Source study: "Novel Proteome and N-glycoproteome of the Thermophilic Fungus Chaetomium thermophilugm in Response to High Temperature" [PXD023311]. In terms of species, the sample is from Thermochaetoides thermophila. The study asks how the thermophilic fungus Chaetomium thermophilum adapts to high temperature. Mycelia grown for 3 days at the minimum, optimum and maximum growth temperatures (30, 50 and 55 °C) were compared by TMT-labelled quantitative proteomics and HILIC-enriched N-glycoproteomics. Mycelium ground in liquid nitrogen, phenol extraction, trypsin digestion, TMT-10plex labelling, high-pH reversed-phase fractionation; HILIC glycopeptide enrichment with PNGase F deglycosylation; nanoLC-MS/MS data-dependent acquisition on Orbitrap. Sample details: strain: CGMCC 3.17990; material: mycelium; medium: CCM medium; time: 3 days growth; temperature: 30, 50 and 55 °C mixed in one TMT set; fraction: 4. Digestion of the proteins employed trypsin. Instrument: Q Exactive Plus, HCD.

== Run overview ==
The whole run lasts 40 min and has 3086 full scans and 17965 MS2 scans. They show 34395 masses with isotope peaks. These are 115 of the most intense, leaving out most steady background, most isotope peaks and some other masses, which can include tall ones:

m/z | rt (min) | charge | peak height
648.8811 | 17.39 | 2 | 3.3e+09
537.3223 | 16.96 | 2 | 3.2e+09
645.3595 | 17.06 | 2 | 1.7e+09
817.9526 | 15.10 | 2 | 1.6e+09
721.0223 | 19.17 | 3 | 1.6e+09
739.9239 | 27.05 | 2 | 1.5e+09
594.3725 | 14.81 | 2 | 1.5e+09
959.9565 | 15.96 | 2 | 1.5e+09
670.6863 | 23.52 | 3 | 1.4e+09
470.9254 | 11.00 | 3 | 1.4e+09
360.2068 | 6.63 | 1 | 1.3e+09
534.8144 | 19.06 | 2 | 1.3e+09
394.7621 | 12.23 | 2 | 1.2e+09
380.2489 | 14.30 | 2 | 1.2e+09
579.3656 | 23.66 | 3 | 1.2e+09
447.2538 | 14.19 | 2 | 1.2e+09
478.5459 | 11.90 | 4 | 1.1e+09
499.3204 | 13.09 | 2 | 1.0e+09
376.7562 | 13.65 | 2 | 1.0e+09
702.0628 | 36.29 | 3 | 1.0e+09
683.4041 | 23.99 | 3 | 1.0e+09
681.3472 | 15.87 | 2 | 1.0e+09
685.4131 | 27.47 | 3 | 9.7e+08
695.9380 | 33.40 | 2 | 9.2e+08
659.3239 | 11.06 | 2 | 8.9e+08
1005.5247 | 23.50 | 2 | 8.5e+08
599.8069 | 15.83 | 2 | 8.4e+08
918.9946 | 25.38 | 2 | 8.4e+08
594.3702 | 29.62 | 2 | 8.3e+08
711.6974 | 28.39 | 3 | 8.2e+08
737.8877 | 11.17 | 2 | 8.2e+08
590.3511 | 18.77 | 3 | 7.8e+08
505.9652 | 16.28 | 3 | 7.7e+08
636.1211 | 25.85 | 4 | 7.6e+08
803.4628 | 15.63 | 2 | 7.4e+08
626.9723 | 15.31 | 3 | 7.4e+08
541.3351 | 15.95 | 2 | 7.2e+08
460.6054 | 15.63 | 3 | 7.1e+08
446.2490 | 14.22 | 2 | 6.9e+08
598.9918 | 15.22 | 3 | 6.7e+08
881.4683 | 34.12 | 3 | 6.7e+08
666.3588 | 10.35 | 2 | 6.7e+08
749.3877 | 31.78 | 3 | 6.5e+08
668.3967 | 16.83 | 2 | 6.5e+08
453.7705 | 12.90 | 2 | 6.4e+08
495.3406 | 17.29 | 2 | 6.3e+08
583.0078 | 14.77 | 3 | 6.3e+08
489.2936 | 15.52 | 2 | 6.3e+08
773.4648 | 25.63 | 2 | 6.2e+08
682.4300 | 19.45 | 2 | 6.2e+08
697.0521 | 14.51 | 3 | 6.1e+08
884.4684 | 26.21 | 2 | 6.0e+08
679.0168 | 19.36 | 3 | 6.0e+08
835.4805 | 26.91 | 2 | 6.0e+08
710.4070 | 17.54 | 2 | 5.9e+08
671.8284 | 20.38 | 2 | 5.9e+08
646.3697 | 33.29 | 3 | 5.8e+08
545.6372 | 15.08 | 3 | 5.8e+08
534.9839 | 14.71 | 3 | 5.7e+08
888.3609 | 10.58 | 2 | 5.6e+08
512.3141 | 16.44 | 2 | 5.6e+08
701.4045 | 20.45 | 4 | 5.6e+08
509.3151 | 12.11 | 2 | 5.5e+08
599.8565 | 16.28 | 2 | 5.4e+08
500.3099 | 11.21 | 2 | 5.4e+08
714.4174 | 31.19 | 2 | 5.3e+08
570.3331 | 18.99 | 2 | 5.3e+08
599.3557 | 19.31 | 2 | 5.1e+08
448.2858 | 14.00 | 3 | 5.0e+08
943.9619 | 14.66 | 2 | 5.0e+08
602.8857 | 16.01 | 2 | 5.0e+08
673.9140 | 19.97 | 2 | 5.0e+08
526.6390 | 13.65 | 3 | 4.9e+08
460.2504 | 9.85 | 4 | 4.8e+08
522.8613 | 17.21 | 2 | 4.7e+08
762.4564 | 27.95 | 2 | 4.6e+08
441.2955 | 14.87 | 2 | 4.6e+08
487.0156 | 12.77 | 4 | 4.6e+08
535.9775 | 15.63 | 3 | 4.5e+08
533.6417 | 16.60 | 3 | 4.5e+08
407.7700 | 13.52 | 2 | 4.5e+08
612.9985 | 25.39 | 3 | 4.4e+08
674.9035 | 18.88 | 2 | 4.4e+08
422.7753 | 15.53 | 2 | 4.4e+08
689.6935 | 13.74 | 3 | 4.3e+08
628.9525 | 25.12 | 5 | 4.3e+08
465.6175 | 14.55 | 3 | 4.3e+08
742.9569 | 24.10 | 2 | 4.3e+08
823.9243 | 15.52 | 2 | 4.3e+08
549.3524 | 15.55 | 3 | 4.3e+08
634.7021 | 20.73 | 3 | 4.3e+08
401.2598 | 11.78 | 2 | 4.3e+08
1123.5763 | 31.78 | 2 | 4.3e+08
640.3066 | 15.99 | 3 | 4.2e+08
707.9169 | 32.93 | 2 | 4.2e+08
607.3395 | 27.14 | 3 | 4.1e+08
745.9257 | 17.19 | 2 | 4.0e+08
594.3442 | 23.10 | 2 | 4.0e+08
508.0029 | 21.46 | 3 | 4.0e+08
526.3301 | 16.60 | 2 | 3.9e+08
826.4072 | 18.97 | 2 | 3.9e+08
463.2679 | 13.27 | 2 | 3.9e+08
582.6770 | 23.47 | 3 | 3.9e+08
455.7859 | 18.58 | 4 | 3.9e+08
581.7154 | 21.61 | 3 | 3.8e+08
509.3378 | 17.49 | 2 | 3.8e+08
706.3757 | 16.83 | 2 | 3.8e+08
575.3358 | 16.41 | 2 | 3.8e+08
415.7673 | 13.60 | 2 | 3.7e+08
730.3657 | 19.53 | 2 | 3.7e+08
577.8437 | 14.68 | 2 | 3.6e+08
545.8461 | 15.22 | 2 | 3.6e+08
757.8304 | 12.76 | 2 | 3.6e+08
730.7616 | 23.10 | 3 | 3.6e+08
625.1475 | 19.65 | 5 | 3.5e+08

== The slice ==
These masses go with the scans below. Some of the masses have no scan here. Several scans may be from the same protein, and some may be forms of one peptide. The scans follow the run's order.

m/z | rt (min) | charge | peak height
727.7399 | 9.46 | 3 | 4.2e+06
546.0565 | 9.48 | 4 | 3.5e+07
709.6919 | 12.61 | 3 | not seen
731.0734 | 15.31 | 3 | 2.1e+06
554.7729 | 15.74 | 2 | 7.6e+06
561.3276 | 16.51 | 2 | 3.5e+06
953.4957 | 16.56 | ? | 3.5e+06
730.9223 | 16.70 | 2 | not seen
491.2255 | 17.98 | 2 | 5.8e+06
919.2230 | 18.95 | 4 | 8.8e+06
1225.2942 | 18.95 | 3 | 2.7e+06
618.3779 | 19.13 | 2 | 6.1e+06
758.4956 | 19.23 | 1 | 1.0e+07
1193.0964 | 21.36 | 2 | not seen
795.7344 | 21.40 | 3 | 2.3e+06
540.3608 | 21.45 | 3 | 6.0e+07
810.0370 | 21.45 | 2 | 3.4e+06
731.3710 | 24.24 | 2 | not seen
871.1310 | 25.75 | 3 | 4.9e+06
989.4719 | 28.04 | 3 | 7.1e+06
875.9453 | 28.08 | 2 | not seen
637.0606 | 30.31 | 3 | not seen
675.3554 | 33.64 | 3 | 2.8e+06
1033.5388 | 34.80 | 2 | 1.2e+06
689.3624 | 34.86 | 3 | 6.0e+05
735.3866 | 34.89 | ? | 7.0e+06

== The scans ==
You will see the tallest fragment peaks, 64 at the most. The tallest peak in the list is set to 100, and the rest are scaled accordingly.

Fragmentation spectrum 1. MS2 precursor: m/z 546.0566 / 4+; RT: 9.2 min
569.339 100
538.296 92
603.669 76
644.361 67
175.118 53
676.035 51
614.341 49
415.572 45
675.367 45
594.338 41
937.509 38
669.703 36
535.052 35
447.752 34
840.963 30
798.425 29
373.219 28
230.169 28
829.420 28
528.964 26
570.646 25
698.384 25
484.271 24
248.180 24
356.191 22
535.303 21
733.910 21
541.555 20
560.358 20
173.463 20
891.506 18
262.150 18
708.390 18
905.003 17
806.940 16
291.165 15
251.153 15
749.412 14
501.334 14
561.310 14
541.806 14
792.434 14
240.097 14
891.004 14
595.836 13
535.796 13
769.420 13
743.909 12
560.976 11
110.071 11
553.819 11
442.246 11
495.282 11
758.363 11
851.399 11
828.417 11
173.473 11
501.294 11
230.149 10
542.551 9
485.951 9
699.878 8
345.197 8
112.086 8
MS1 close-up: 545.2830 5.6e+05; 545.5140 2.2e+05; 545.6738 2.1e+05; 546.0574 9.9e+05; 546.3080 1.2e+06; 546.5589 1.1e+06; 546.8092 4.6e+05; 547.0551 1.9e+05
Possible peptides:
* (tmt)-DRPPAQPPRPAAEPVPTR (prob. 99%)
Fragment assignments: 175.118 y1; 373.219 y3; 569.339 y5; 698.384 y6; 769.420 y7; 937.509 y9; 595.836 y11++; 644.361 y12++; 708.390 y13++; 743.909 y14++; 792.434 y15++; 840.963 y16++; 560.976 y16+++; 345.197 b1; 501.294 b2; 251.153 b2++; 447.752 b6++; 415.572 b9+++; 495.282 b12+++; 806.940 b13++; 538.296 b13+++; 570.646 b14+++; 905.003 b15++; 603.669 b15+++; 669.703 b17+++; 356.191 y3-NH3; 699.878 y13-NH3++; 484.271 b2-NH3; 291.165 b3-NH3++; 749.412 b5-NH3; 535.796 b8-H2O++; 614.341 b9-NH3++; 733.910 b12-NH3++; 798.425 b13-NH3++; 541.555 prec-H2O++++; 541.806 prec-NH3++++; 112.086 imm. R-NH3; 230.169 intact tag; 561.310 y16+++ isotope

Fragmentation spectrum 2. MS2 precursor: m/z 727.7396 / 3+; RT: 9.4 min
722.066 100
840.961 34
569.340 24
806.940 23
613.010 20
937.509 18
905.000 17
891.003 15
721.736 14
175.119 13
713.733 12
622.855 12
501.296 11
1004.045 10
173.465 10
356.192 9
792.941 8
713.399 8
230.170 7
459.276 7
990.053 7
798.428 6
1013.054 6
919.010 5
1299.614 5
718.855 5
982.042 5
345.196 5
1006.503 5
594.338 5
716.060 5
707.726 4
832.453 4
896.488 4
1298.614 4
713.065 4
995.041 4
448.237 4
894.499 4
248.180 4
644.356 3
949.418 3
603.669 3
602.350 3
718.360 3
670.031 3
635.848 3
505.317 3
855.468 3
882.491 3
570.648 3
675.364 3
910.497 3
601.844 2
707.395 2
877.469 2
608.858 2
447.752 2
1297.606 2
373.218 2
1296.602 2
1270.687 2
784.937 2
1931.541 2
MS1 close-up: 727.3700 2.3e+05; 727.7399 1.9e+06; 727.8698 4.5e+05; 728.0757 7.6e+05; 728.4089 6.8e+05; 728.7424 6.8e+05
Same neutral mass as scan 1, in a different charge state and at about the same time. Recurring here: scan 1's b13++, b15++, y1, y3, y5, y9, y12++ and y16++.
Possible peptides:
* (tmt)-DRPPAQPPRPAAEPVPTR (prob. 90%)
Fragment assignments: 175.119 y1; 373.218 y3; 569.340 y5; 937.509 y9; 644.356 y12++; 840.961 y16++; 919.010 y17++; 613.010 y17+++; 345.196 b1; 501.296 b2; 894.499 b6; 447.752 b6++; 622.855 b9++; 806.940 b13++; 855.468 b14++; 905.000 b15++; 1004.045 b17++; 356.192 y3-NH3; 1270.687 y12-NH3; 635.848 y12-NH3++; 832.453 y16-NH3++; 910.497 y17-NH3++; 877.469 b6-NH3; 798.428 b13-NH3++; 896.488 b15-NH3++; 995.041 b17-H2O++; 721.736 prec-H2O+++; 722.066 prec-NH3+++; 230.170 intact tag

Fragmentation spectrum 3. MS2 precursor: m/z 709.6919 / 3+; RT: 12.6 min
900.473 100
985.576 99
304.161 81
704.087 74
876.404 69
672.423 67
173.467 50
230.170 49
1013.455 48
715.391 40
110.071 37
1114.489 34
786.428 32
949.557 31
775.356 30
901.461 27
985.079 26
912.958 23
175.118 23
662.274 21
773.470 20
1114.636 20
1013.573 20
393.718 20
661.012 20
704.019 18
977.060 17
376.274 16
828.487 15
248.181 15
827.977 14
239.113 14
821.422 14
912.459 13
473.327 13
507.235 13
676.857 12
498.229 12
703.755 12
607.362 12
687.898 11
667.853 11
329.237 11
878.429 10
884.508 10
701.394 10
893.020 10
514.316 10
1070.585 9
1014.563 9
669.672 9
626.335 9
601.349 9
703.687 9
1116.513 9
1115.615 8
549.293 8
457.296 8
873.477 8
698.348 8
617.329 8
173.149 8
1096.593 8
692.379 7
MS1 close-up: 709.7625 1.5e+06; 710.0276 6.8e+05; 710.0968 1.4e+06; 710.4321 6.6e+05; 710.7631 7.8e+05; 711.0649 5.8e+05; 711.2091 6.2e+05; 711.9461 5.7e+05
Possible peptides:
* (tmt)-VQGSNANITHTINEDER (prob. 99%)
Fragment assignments: 175.118 y1; 304.161 y2; 662.274 y5; 775.356 y6; 876.404 y7; 1013.455 y8; 507.235 y8++; 329.237 b1; 457.296 b2; 514.316 b3; 601.349 b4; 715.391 b5; 786.428 b6; 900.473 b7; 626.335 b10++; 676.857 b11++; 912.459 b15++; 498.229 y8-H2O++; 1096.593 b9-H2O; 617.329 b10-H2O++; 667.853 b11-H2O++; 703.687 prec-H2O+++; 704.019 prec-NH3+++; 239.113 int. TH; 110.071 imm. H; 230.170 intact tag; 912.958 b15++ isotope

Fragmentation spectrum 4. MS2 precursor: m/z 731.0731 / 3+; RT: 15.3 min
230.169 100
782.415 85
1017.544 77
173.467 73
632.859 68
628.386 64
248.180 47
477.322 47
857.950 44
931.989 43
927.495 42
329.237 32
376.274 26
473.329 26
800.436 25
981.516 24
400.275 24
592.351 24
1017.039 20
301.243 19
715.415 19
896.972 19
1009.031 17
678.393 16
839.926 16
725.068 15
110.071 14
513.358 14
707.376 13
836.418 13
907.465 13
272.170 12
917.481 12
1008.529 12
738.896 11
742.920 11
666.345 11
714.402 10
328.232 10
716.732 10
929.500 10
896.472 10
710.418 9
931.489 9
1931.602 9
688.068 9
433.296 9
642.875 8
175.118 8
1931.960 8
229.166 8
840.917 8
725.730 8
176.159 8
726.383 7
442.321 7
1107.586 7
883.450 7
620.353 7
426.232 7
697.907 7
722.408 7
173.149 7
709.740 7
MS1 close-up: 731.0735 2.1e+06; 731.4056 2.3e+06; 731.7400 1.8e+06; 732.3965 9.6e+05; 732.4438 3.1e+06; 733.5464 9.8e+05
Possible peptides:
* (tmt)-VAIDSPDK(tmt)AEDN(deam)TK(tmt) (prob. 99%)
Fragment assignments: 376.274 y1; 477.322 y2; 592.351 y3; 707.376 y4; 836.418 y5; 632.859 y7++; 738.896 y9++; 782.415 y10++; 839.926 y11++; 896.472 y12++; 931.989 y13++; 329.237 b1; 400.275 b2; 513.358 b3; 628.386 b4; 715.415 b5; 927.495 b7; 642.875 b8++; 678.393 b9++; 742.920 b10++; 800.436 b11++; 857.950 b12++; 301.243 a1; 725.068 prec-H2O+++; 230.169 intact tag; 896.972 y12++ isotope

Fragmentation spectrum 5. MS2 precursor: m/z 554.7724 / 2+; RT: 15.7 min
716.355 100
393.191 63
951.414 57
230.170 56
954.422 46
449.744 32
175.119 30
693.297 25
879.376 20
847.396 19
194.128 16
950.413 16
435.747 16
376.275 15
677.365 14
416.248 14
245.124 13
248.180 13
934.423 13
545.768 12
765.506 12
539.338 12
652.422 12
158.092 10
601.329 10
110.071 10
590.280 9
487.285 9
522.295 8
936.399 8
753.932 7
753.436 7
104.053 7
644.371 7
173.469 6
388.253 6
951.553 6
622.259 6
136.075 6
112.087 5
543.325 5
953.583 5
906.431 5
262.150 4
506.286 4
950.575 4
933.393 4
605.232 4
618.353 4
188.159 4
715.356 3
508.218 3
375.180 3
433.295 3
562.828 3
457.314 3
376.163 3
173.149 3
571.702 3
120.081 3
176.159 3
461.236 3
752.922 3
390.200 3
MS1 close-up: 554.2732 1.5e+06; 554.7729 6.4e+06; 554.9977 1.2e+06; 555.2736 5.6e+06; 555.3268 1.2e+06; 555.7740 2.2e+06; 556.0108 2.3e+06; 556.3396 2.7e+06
Possible peptides:
* (tmt)-WANDMSR (prob. 99%)
Fragment assignments: 175.119 y1; 262.150 y2; 393.191 y3; 508.218 y4; 622.259 y5; 693.297 y6; 416.248 b1; 487.285 b2; 601.329 b3; 716.355 b4; 847.396 b5; 934.423 b6; 158.092 y1-NH3; 245.124 y2-NH3; 375.180 y3-H2O; 376.163 y3-NH3; 605.232 y5-NH3; 388.253 a1; 906.431 a6; 545.768 prec-H2O++; 104.053 imm. M; 112.087 imm. R-NH3; 230.170 intact tag

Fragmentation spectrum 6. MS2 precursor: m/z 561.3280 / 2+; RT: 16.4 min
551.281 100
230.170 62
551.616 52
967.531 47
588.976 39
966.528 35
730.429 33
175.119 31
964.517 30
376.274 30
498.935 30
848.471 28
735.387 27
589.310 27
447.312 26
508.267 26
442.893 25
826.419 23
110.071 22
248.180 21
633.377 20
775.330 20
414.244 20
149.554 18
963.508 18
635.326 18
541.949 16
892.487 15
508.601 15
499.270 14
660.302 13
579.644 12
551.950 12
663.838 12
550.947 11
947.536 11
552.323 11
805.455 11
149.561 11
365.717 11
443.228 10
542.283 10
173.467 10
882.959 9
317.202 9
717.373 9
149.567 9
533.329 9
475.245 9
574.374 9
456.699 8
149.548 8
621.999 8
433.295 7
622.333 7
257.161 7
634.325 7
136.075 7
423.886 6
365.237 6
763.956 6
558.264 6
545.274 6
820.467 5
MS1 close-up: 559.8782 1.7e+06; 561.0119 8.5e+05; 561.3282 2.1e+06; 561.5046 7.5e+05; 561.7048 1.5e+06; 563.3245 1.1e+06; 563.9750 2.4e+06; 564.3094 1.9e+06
Possible peptides:
* (tmt)-SGPYTLVR (prob. 90%)
Fragment assignments: 175.119 y1; 805.455 y7; 317.202 b1; 735.387 b5; 848.471 b6; 947.536 b7; 257.161 y2-NH3; 730.429 y6-H2O; 365.717 y6-H2O++; 717.373 b5-H2O; 552.323 prec-H2O++; 136.075 imm. Y; 230.170 intact tag

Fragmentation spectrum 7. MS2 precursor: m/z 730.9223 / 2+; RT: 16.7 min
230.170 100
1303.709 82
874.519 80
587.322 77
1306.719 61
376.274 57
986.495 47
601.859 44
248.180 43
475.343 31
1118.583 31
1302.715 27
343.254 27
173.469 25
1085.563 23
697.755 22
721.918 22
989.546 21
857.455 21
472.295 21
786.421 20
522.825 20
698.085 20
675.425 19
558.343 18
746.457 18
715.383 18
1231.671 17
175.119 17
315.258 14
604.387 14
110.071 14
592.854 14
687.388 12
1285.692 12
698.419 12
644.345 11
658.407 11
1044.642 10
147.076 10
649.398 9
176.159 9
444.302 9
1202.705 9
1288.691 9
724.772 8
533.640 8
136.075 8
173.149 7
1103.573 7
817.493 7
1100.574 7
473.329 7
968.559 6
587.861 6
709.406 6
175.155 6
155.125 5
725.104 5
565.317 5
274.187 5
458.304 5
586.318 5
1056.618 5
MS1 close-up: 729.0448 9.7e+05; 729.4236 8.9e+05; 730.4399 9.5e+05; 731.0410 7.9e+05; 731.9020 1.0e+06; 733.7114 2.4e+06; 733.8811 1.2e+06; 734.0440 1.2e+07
Possible peptides:
* (tmt)-LEDGAAAEVK(tmt) (prob. 99%)
Fragment assignments: 376.274 y1; 475.343 y2; 604.387 y3; 675.425 y4; 746.457 y5; 817.493 y6; 874.519 y7; 989.546 y8; 1118.583 y9; 343.254 b1; 472.295 b2; 587.322 b3; 644.345 b4; 715.383 b5; 786.421 b6; 857.455 b7; 986.495 b8; 1085.563 b9; 1100.574 y9-H2O; 315.258 a1; 444.302 a2; 687.388 a5; 721.918 prec-H2O++; 230.170 intact tag

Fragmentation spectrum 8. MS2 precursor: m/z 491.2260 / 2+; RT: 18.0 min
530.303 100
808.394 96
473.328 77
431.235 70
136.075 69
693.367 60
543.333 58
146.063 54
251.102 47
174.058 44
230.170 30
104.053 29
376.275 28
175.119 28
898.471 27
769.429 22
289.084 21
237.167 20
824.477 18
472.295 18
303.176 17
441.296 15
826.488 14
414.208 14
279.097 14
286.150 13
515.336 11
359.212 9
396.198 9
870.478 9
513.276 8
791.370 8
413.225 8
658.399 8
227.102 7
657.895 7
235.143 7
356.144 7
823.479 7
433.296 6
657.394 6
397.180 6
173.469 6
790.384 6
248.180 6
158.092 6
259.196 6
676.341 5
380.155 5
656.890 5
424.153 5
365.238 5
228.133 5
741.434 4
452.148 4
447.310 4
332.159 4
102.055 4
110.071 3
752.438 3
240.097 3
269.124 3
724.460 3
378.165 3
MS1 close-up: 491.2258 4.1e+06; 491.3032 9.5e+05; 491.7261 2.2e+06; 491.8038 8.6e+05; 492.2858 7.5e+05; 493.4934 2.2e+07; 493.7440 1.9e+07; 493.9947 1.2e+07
Possible peptides:
* (ac)-MDYVQQR (prob. 99%)
Fragment assignments: 175.119 y1; 303.176 y2; 431.235 y3; 530.303 y4; 693.367 y5; 808.394 y6; 174.058 b1; 289.084 b2; 452.148 b3; 158.092 y1-NH3; 286.150 y2-NH3; 413.225 y3-H2O; 414.208 y3-NH3; 513.276 y4-NH3; 676.341 y5-NH3; 790.384 y6-H2O; 791.370 y6-NH3; 146.063 a1; 424.153 a3; 228.133 int. VQ; 251.102 int. DY-CO; 279.097 int. DY; 378.165 int. DYV; 104.053 imm. M; 136.075 imm. Y

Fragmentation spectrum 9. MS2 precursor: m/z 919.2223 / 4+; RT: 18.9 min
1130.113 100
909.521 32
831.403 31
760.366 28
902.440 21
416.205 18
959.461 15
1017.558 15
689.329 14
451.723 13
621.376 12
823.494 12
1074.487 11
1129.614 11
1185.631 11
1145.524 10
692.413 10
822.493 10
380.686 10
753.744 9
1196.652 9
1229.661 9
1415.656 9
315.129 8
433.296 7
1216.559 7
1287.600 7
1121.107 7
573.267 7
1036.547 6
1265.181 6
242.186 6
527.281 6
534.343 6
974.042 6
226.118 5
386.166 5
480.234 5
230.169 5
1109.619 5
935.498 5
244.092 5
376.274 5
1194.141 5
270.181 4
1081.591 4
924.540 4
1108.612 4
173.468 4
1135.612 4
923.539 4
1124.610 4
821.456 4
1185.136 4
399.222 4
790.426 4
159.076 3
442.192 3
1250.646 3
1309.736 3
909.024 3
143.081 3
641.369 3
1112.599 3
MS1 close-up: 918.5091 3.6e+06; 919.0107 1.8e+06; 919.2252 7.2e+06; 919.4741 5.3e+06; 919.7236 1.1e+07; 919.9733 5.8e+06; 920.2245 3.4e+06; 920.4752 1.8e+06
Possible peptides:
* (tmt)-EDSGAAAAGN(deam)AAAQPQSEPLK(tmt)DVTNEASTGK(tmt) (prob. 98%)
Fragment assignments: 376.274 y1; 433.296 y2; 534.343 y3; 621.376 y4; 692.413 y5; 821.456 y6; 935.498 y7; 1036.547 y8; 1135.612 y9; 1250.646 y10; 909.521 y13++; 974.042 y14++; 1017.558 y15++; 1081.591 y16++; 1130.113 y17++; 753.744 y17+++; 1194.141 y18++; 1229.661 y19++; 1265.181 y20++; 689.329 b5; 760.366 b6; 831.403 b7; 902.440 b8; 959.461 b9; 1074.487 b10; 1145.524 b11; 1216.559 b12; 1287.600 b13; 1415.656 b14; 1121.107 y17-H2O++; 1185.136 y18-H2O++; 1185.631 y18-NH3++; 143.081 int. AA; 159.076 int. AS; 226.118 int. QP; 244.092 int. NE; 315.129 int. NEA; 442.192 int. PQSE; 230.169 intact tag

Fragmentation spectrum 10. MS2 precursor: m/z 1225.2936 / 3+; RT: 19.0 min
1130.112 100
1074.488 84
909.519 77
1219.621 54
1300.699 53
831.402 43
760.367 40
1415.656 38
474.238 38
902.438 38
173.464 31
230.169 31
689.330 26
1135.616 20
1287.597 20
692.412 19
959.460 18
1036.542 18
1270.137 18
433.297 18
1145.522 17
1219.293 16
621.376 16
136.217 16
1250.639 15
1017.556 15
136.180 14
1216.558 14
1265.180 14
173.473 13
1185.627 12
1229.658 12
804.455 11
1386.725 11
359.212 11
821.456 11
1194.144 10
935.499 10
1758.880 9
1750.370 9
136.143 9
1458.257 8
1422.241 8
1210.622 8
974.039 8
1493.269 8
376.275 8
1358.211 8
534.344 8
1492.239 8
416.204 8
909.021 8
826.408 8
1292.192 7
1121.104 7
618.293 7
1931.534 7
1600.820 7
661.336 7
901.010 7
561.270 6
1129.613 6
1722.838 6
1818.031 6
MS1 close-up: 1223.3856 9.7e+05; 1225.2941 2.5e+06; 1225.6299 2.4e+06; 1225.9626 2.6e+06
Same neutral mass as scan 9, in a different charge state and at about the same time. The peaks in common include that scan's y10, y13++, y14++, y15++, y17++, y18++, y19++ and y20++.
Possible peptides:
* (tmt)-EDSGAAAAGN(deam)AAAQPQSEPLK(tmt)DVTNEASTGK(tmt) (prob. 99%)
Fragment assignments: 376.275 y1; 433.297 y2; 534.344 y3; 621.376 y4; 692.412 y5; 821.456 y6; 935.499 y7; 1036.542 y8; 1135.616 y9; 1250.639 y10; 804.455 y11++; 1818.031 y13; 909.519 y13++; 974.039 y14++; 1017.556 y15++; 1130.112 y17++; 1194.144 y18++; 1229.658 y19++; 1265.180 y20++; 1300.699 y21++; 1358.211 y22++; 1386.725 y23++; 1422.241 y24++; 1493.269 y26++; 1600.820 y29++; 359.212 b1; 474.238 b2; 561.270 b3; 618.293 b4; 689.330 b5; 760.367 b6; 831.402 b7; 902.438 b8; 959.460 b9; 1074.488 b10; 1145.522 b11; 1216.558 b12; 1287.597 b13; 1415.656 b14; 1270.137 b22++; 901.010 y13-NH3++; 1121.104 y17-H2O++; 1185.627 y18-NH3++; 1292.192 y21-NH3++; 661.336 a5; 1219.293 prec-H2O+++; 1219.621 prec-NH3+++; 230.169 intact tag

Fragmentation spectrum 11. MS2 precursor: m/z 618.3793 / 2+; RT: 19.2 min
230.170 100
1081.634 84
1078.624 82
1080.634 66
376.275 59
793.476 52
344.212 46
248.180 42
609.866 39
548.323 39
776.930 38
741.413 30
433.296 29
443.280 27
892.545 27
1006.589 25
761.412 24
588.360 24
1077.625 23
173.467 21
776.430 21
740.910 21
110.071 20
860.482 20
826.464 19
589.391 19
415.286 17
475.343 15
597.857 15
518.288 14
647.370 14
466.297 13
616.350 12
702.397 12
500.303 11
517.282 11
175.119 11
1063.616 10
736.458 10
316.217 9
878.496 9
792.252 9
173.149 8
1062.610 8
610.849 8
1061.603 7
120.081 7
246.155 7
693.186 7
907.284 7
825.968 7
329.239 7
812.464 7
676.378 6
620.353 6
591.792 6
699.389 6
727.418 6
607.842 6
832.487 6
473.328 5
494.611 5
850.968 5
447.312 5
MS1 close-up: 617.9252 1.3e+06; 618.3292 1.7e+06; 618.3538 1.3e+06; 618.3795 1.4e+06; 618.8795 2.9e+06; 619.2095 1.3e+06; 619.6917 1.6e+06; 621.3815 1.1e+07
Possible peptides: no peptide assigned

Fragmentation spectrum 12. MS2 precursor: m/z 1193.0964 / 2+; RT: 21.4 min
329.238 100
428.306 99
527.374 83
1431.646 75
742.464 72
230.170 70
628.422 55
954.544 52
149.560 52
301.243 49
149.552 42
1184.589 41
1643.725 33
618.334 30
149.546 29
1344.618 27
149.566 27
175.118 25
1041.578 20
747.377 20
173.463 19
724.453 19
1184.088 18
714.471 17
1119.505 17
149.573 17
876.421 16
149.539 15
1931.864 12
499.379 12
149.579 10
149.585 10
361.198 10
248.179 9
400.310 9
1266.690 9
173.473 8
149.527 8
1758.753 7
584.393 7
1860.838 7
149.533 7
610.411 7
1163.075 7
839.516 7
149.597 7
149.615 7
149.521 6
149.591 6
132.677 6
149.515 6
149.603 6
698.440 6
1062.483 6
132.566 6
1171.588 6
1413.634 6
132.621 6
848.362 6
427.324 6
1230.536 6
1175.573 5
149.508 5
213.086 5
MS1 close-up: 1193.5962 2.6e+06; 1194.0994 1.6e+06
Possible peptides:
* (tmt)-VVVTNPDSPQGGEEEGVTWR (prob. 99%)
Fragment assignments: 175.118 y1; 361.198 y2; 618.334 y5; 747.377 y6; 876.421 y7; 1062.483 y9; 1119.505 y10; 1344.618 y12; 1431.646 y13; 1643.725 y15; 329.238 b1; 428.306 b2; 527.374 b3; 628.422 b4; 742.464 b5; 839.516 b6; 954.544 b7; 1041.578 b8; 1266.690 b10; 1230.536 y11-NH3; 1413.634 y13-H2O; 610.411 b4-H2O; 724.453 b5-H2O; 301.243 a1; 400.310 a2; 499.379 a3; 714.471 a5; 1184.088 prec-H2O++; 1184.589 prec-NH3++; 213.086 int. PD; 230.170 intact tag

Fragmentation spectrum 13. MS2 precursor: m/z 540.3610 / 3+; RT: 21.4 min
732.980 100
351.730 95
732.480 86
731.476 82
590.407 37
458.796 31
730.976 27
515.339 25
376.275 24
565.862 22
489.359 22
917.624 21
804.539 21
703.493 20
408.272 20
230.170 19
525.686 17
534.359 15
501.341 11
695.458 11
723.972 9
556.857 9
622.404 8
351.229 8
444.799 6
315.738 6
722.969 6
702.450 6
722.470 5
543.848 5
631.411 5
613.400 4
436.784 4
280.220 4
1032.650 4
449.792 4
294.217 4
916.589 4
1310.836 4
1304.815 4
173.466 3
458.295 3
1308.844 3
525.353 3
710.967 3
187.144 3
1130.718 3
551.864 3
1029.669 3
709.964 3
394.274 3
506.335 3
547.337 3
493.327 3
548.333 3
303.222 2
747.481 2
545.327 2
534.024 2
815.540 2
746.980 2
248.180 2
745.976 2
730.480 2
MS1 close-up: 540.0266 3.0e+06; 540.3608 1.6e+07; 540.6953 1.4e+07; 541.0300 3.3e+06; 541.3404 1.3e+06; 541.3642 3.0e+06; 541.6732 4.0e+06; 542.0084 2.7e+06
Possible peptides:
* (tmt)-K(tmt)DITLTLK(tmt) (prob. 99%)
Fragment assignments: 376.275 y1; 489.359 y2; 590.407 y3; 703.493 y4; 804.539 y5; 917.624 y6; 1032.650 y7; 294.217 b1++; 702.450 b2; 351.730 b2++; 815.540 b3; 408.272 b3++; 916.589 b4; 458.796 b4++; 1029.669 b5; 515.339 b5++; 1130.718 b6; 565.862 b6++; 622.404 b7++; 449.792 b4-H2O++; 506.335 b5-H2O++; 556.857 b6-H2O++; 613.400 b7-H2O++; 534.359 prec-H2O+++; 230.170 intact tag

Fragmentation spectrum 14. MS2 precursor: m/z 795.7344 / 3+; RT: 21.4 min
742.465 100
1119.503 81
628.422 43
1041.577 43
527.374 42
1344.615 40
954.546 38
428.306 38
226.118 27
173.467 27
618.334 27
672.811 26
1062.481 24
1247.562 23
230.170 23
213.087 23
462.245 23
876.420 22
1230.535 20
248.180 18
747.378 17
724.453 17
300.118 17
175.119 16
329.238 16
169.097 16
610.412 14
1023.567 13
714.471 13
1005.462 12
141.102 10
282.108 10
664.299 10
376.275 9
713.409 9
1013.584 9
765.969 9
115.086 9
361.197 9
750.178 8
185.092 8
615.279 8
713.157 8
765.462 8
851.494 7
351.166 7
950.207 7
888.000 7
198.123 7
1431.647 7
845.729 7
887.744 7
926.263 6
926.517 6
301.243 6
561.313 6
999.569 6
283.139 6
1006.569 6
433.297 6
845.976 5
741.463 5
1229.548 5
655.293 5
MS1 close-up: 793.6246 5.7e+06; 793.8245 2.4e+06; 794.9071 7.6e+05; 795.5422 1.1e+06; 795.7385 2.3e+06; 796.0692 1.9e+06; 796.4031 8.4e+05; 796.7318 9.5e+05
The same neutral mass as scan 12, in a different charge state and at about the same time. Recurring here: that scan's y2, y5, y6, y7, y9, y10, y12 and y13.
Possible peptides:
* (tmt)-VVVTNPDSPQGGEEEGVTWR (prob. 99%)
Fragment assignments: 175.119 y1; 361.197 y2; 462.245 y3; 561.313 y4; 618.334 y5; 747.378 y6; 876.420 y7; 1005.462 y8; 1062.481 y9; 1119.503 y10; 1247.562 y11; 1344.615 y12; 672.811 y12++; 1431.647 y13; 329.238 b1; 428.306 b2; 527.374 b3; 628.422 b4; 742.465 b5; 954.546 b7; 1041.577 b8; 1229.548 y11-H2O; 1230.535 y11-NH3; 615.279 y11-H2O++; 664.299 y12-NH3++; 610.412 b4-H2O; 724.453 b5-H2O; 1023.567 b8-H2O; 301.243 a1; 714.471 a5; 1013.584 a8; 185.092 int. SP; 198.123 int. PQ-CO; 213.087 int. PD; 226.118 int. PQ; 282.108 int. PDS-H2O; 283.139 int. PQG; 300.118 int. PDS; 230.170 intact tag

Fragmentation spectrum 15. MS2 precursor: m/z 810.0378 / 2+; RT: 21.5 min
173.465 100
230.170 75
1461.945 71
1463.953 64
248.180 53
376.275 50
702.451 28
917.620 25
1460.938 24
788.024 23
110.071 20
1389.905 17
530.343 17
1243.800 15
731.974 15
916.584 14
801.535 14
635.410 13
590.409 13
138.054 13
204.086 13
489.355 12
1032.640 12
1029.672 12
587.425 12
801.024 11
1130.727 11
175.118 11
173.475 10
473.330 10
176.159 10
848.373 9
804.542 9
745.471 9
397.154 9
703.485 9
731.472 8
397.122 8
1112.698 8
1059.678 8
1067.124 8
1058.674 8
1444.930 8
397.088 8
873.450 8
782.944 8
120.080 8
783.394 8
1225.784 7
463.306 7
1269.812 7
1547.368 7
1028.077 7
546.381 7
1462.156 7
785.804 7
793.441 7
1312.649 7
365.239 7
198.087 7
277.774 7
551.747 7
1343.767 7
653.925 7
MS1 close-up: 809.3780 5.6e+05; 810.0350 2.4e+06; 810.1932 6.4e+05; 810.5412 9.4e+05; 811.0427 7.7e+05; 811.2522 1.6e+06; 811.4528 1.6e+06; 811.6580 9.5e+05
The same neutral mass as scan 13, in a different charge state and at about the same time. Recurring here: that scan's b6, y1, y2, y3, y4, y5, y6 and y7.
Possible peptides:
* (tmt)-K(tmt)DITLTLK(tmt) (prob. 99%)
Fragment assignments: 376.275 y1; 489.355 y2; 590.409 y3; 703.485 y4; 804.542 y5; 917.620 y6; 1032.640 y7; 587.425 b1; 702.451 b2; 916.584 b4; 1029.672 b5; 1130.727 b6; 1243.800 b7; 1112.698 b6-H2O; 1225.784 b7-H2O; 801.024 prec-H2O++; 801.535 prec-NH3++; 230.170 intact tag

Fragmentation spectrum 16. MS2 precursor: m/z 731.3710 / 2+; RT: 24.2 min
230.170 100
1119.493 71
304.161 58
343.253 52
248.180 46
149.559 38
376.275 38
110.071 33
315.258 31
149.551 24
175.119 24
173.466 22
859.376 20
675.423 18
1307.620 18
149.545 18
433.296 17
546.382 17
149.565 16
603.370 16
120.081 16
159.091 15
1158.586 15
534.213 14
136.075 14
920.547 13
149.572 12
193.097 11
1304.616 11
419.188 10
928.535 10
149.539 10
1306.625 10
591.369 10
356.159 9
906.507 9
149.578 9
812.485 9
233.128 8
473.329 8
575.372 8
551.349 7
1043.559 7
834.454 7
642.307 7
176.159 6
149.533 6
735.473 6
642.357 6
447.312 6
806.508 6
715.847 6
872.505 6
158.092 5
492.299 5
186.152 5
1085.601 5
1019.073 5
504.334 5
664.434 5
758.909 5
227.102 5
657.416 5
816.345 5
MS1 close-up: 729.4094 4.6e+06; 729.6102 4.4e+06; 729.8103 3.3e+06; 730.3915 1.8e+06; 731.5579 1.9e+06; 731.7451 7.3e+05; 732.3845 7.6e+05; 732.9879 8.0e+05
Possible peptides:
* (tmt)-LPYPLDDDER (prob. 99%)
Fragment assignments: 175.119 y1; 304.161 y2; 419.188 y3; 534.213 y4; 859.376 y7; 1119.493 y9; 343.253 b1; 603.370 b3; 928.535 b6; 1043.559 b7; 1158.586 b8; 158.092 y1-NH3; 315.258 a1; 575.372 a3; 136.075 imm. Y; 230.170 intact tag

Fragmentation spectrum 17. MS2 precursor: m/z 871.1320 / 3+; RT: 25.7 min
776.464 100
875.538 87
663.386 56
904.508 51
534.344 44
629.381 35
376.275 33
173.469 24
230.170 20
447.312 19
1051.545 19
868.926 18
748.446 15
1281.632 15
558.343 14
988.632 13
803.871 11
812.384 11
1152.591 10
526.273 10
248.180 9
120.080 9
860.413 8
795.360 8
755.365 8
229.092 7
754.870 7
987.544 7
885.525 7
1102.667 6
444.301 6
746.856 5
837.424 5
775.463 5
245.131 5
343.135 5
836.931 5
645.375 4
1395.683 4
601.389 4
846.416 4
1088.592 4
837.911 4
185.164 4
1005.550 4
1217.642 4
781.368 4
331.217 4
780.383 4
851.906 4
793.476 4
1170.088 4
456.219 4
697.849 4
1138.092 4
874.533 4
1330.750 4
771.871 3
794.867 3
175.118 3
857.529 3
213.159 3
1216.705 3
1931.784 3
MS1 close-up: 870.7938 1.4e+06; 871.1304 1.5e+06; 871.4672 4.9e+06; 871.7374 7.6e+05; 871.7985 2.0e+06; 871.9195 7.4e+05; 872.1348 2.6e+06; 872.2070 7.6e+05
Possible peptides:
* (tmt)-TLNAFQM(ox)TENNNIVIESAK(tmt) (prob. 99%)
Fragment assignments: 376.275 y1; 447.312 y2; 534.344 y3; 663.386 y4; 875.538 y6; 1102.667 y8; 1216.705 y9; 1330.750 y10; 331.217 b1; 444.301 b2; 558.343 b3; 629.381 b4; 904.508 b6; 1051.545 b7; 1152.591 b8; 1281.632 b9; 1395.683 b10; 645.375 y4-H2O; 857.529 y6-H2O; 987.544 b7-CH4SO; 1088.592 b8-CH4SO; 1217.642 b9-CH4SO; 601.389 a4; 185.164 int. IV-CO; 213.159 int. IV; 229.092 int. NN; 343.135 int. NNN; 456.219 int. NNNI; 120.080 imm. F; 230.170 intact tag

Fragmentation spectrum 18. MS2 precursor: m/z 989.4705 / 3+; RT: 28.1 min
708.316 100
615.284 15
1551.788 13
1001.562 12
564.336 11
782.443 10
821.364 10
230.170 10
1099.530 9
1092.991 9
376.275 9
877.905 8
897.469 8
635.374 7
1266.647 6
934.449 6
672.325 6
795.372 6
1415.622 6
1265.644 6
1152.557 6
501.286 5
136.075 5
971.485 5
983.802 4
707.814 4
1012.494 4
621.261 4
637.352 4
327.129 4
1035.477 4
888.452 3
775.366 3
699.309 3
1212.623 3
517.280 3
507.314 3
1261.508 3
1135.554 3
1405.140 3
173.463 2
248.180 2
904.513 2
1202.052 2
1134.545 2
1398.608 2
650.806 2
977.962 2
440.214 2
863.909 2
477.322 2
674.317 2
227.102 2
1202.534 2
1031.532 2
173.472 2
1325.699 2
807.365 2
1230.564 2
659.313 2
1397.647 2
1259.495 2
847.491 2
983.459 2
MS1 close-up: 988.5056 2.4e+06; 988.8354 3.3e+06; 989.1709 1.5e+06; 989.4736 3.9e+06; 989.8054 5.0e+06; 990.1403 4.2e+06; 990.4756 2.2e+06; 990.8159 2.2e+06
Possible peptides:
* (tmt)-SAEYDRYDADPELLSDDFAGMK(tmt) (prob. 99%)
Fragment assignments: 376.275 y1; 507.314 y2; 564.336 y3; 635.374 y4; 782.443 y5; 897.469 y6; 1012.494 y7; 1099.530 y8; 1212.623 y9; 1325.699 y10; 1551.788 y12; 517.280 b3; 795.372 b5; 615.284 b8++; 650.806 b9++; 1415.622 b10; 708.316 b10++; 821.364 b12++; 877.905 b13++; 934.449 b14++; 977.962 b15++; 1035.477 b16++; 1092.991 b17++; 1202.052 b19++; 1230.564 b20++; 1398.608 b10-NH3; 699.309 b10-H2O++; 983.802 prec-NH3+++; 227.102 int. PE; 136.075 imm. Y; 230.170 intact tag

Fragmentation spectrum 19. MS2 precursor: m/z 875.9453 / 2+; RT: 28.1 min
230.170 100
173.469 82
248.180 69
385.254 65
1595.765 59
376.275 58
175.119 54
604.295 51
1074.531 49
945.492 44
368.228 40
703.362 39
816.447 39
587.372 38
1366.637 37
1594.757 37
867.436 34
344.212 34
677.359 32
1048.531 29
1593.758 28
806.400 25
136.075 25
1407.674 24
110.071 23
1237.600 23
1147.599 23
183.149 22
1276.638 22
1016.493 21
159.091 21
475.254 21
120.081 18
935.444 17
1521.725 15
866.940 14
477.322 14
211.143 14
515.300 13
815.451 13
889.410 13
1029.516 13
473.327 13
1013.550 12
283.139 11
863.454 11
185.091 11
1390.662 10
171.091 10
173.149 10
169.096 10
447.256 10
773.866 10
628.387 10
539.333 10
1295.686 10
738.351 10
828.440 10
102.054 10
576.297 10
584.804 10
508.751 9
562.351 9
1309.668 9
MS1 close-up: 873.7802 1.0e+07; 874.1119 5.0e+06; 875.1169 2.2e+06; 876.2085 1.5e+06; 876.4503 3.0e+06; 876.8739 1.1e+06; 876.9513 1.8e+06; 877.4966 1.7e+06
Possible peptides:
* (tmt)-NMEVLEEYEPLR (prob. 99%)
Fragment assignments: 175.119 y1; 385.254 y3; 677.359 y5; 806.400 y6; 935.444 y7; 1048.531 y8; 1147.599 y9; 1276.638 y10; 1407.674 y11; 344.212 b1; 475.254 b2; 604.295 b3; 703.362 b4; 816.447 b5; 945.492 b6; 1074.531 b7; 1237.600 b8; 1366.637 b9; 368.228 y3-NH3; 1390.662 y11-NH3; 447.256 a2; 576.297 a3; 866.940 prec-H2O++; 867.436 prec-NH3++; 183.149 int. PL-CO; 211.143 int. PL; 102.054 imm. E; 136.075 imm. Y; 230.170 intact tag

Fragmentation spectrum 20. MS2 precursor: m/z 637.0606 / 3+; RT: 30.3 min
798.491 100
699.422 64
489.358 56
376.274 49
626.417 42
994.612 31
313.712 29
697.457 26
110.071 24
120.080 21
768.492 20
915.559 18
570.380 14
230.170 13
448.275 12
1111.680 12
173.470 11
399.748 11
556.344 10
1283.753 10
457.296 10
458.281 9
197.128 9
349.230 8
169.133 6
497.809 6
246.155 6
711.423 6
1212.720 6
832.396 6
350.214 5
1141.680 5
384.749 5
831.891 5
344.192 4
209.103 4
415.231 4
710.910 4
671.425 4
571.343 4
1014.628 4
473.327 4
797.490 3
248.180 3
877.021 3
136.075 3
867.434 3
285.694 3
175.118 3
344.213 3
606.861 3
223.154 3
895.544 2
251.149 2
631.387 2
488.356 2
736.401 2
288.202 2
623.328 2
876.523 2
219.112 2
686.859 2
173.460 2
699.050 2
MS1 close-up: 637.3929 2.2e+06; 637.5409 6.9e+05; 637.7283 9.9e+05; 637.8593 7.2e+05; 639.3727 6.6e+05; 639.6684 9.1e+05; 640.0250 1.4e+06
Possible peptides:
* (tmt)-NLIEVPVFAAHLK(tmt) (prob. 99%)
Fragment assignments: 376.274 y1; 489.358 y2; 626.417 y3; 313.712 y3++; 697.457 y4; 349.230 y4++; 768.492 y5; 384.749 y5++; 915.559 y6; 458.281 y6++; 1014.628 y7; 1111.680 y8; 556.344 y8++; 344.213 b1; 457.296 b2; 570.380 b3; 699.422 b4; 798.491 b5; 895.544 b6; 994.612 b7; 1141.680 b8; 1212.720 b9; 1283.753 b10; 710.910 b11++; 671.425 a4; 631.387 prec-NH3+++; 169.133 int. VP-CO; 197.128 int. VP; 209.103 int. AH; 219.112 int. FA; 223.154 int. HL-CO; 251.149 int. HL; 415.231 int. PVFA; 623.328 int. PVFAAH; 110.071 imm. H; 120.080 imm. F; 230.170 intact tag

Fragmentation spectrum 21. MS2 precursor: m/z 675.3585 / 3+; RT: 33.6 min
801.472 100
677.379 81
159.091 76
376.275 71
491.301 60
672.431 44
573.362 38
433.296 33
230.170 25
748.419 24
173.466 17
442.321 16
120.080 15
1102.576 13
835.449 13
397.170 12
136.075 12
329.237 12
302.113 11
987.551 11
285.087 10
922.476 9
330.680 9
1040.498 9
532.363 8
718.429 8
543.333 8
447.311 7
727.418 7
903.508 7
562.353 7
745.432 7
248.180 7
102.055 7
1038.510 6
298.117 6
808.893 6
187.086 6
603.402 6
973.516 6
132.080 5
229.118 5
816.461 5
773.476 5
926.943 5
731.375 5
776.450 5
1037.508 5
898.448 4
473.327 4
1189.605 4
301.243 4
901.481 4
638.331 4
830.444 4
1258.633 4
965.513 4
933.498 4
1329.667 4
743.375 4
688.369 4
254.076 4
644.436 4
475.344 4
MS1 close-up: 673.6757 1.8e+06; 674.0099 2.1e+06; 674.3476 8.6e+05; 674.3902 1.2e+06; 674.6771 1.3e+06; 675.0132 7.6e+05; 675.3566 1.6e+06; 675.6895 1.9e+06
Possible peptides:
* (tmt)-VLMVEWDSSAWDK(tmt) (prob. 99%)
Fragment assignments: 376.275 y1; 491.301 y2; 677.379 y3; 748.419 y4; 835.449 y5; 922.476 y6; 1037.508 y7; 329.237 b1; 442.321 b2; 573.362 b3; 672.431 b4; 801.472 b5; 987.551 b6; 1102.576 b7; 1189.605 b8; 330.680 y3-NH3++; 1258.633 b9-H2O; 1329.667 b10-H2O; 301.243 a1; 644.436 a4; 773.476 a5; 229.118 int. VE; 302.113 int. WD; 102.055 imm. E; 159.091 imm. W; 230.170 intact tag

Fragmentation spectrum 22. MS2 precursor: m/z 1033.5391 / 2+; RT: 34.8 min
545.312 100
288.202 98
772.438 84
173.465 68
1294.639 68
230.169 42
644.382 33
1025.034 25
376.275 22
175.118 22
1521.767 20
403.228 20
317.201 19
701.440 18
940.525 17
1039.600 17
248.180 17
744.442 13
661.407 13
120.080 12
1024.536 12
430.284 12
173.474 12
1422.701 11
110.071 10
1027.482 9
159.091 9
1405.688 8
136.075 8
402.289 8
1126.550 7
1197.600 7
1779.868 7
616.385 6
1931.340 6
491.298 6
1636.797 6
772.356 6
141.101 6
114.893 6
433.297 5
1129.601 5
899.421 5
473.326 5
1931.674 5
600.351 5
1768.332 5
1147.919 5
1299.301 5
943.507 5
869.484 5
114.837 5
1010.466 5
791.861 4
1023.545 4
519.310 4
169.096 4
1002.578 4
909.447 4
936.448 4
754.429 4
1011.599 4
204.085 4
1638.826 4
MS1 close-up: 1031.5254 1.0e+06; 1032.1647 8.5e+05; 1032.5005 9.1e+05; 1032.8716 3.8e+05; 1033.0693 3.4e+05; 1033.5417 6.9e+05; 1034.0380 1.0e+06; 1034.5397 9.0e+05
Possible peptides:
* (tmt)-SLDVQPAVQSFFDDLR (prob. 99%)
Fragment assignments: 175.118 y1; 288.202 y2; 403.228 y3; 899.421 y7; 1027.482 y8; 1126.550 y9; 1197.600 y10; 1294.639 y11; 1422.701 y12; 1521.767 y13; 1636.797 y14; 317.201 b1; 430.284 b2; 545.312 b3; 644.382 b4; 772.438 b5; 869.484 b6; 940.525 b7; 1039.600 b8; 1010.466 y8-NH3; 1405.688 y12-NH3; 754.429 b5-H2O; 402.289 a2; 616.385 a4; 744.442 a5; 1011.599 a8; 1024.536 prec-H2O++; 1025.034 prec-NH3++; 141.101 int. PA-CO; 169.096 int. PA; 120.080 imm. F; 230.169 intact tag

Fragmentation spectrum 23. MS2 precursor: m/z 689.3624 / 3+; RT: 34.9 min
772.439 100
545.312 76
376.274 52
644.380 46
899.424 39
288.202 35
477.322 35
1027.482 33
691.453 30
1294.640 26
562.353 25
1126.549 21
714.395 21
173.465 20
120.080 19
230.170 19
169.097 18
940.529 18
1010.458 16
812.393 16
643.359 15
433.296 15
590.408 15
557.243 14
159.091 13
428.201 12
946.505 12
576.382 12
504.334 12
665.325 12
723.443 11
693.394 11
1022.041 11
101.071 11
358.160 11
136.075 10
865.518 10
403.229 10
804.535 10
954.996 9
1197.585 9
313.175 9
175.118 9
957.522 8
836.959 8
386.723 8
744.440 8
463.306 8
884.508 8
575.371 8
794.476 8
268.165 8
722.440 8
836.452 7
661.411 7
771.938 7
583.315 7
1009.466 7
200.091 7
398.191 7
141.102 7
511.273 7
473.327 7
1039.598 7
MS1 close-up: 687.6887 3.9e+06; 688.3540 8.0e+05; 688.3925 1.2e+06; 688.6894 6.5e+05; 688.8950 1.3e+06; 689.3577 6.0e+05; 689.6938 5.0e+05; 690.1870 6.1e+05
Same neutral mass as scan 22, at another charge and at about the same time. The peaks in common include that scan's y1, y2, y3, y7, y8, y9, y10 and y11.
Possible peptides:
* (tmt)-SLDVQPAVQSFFDDLR (prob. 99%)
Fragment assignments: 175.118 y1; 288.202 y2; 403.229 y3; 665.325 y5; 812.393 y6; 899.424 y7; 1027.482 y8; 1126.549 y9; 1197.585 y10; 1294.640 y11; 545.312 b3; 644.380 b4; 772.439 b5; 940.529 b7; 1039.598 b8; 1009.466 y8-H2O; 1010.458 y8-NH3; 744.440 a5; 141.102 int. PA-CO; 169.097 int. PA; 268.165 int. PAV; 101.071 imm. Q; 120.080 imm. F; 230.170 intact tag

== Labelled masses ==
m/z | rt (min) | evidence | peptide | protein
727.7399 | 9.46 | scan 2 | (tmt)-DRPPAQPPRPAAEPVPTR | Cyclin dependent-like protein (G0RZD3)
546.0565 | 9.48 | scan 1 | (tmt)-DRPPAQPPRPAAEPVPTR | Cyclin dependent-like protein (G0RZD3)
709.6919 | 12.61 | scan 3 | (tmt)-VQGSNANITHTINEDER | Fimbrin (G0S9B9)
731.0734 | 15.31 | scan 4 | (tmt)-VAIDSPDK(tmt)AEDN(deam)TK(tmt) | RRM domain-containing protein (G0S6C7)
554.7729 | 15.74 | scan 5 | (tmt)-WANDMSR | Fimbrin (G0S9B9)
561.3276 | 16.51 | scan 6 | (tmt)-SGPYTLVR | Inositol or phosphatidylinositol phosphatase-like protein (G0RZX1)
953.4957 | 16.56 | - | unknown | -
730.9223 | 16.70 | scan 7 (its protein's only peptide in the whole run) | (tmt)-LEDGAAAEVK(tmt) | Transcription initiation factor TFIIE (Alpha subunit)-like protein (G0SGH4) (rests on one peptide)
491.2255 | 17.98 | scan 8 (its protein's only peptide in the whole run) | (ac)-MDYVQQR | Putative heme binding protein (G0S6P2) (rests on one peptide)
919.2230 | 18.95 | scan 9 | (tmt)-EDSGAAAAGN(deam)AAAQPQSEPLK(tmt)DVTNEASTGK(tmt) | RRM domain-containing protein (G0S6C7)
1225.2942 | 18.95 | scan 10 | (tmt)-EDSGAAAAGN(deam)AAAQPQSEPLK(tmt)DVTNEASTGK(tmt) | RRM domain-containing protein (G0S6C7)
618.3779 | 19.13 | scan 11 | unknown | -
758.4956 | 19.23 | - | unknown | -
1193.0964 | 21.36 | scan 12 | (tmt)-VVVTNPDSPQGGEEEGVTWR | Inositol or phosphatidylinositol phosphatase-like protein (G0RZX1)
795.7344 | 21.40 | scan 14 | (tmt)-VVVTNPDSPQGGEEEGVTWR | Inositol or phosphatidylinositol phosphatase-like protein (G0RZX1)
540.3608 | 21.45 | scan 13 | (tmt)-K(tmt)DITLTLK(tmt) | Fimbrin (G0S9B9)
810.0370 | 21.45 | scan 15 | (tmt)-K(tmt)DITLTLK(tmt) | Fimbrin (G0S9B9)
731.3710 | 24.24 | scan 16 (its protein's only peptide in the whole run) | (tmt)-LPYPLDDDER | WW domain-containing protein (G0SBJ9) (rests on one peptide)
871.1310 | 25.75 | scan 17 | (tmt)-TLNAFQM(ox)TENNNIVIESAK(tmt) | Fimbrin (G0S9B9)
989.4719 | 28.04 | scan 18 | (tmt)-SAEYDRYDADPELLSDDFAGMK(tmt) | Cyclin dependent-like protein (G0RZD3)
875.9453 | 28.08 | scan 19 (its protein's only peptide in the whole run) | (tmt)-NMEVLEEYEPLR | DNA-directed RNA polymerase subunit beta (G0S9E0) (rests on one peptide)
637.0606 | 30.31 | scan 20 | (tmt)-NLIEVPVFAAHLK(tmt) | Inositol or phosphatidylinositol phosphatase-like protein (G0RZX1)
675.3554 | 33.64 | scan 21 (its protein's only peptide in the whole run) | (tmt)-VLMVEWDSSAWDK(tmt) | Uncharacterized protein (G0SER0) (rests on one peptide)
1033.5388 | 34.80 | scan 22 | (tmt)-SLDVQPAVQSFFDDLR | Fimbrin (G0S9B9)
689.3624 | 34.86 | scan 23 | (tmt)-SLDVQPAVQSFFDDLR | Fimbrin (G0S9B9)
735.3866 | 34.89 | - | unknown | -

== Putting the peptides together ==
- Scans 1, 2 and 18: 2 peptides of Cyclin dependent-like protein (CTHT_0002560, G0RZD3, Chaetomium thermophilum). These scans cover residues 119-136 and 272-293 of its 1576 residues.
- Scans 3, 5, 13, 15, 17, 22 and 23: 5 peptides of Fimbrin (CTHT_0045270, G0S9B9, Chaetomium thermophilum). These scans cover residues 126-142, 208-226, 425-440, 521-528 and 547-553 of its 651 residues.
- Scans 4, 9 and 10: 2 peptides of RRM domain-containing protein (CTHT_0034440, G0S6C7, Chaetomium thermophilum). These scans cover residues 183-213 and 329-342 of its 369 residues.
- Scans 6, 12, 14 and 20: 3 peptides of Inositol or phosphatidylinositol phosphatase-like protein (CTHT_0007930, G0RZX1, Chaetomium thermophilum). These scans cover residues 53-65, 170-177 and 395-414 of its 468 residues.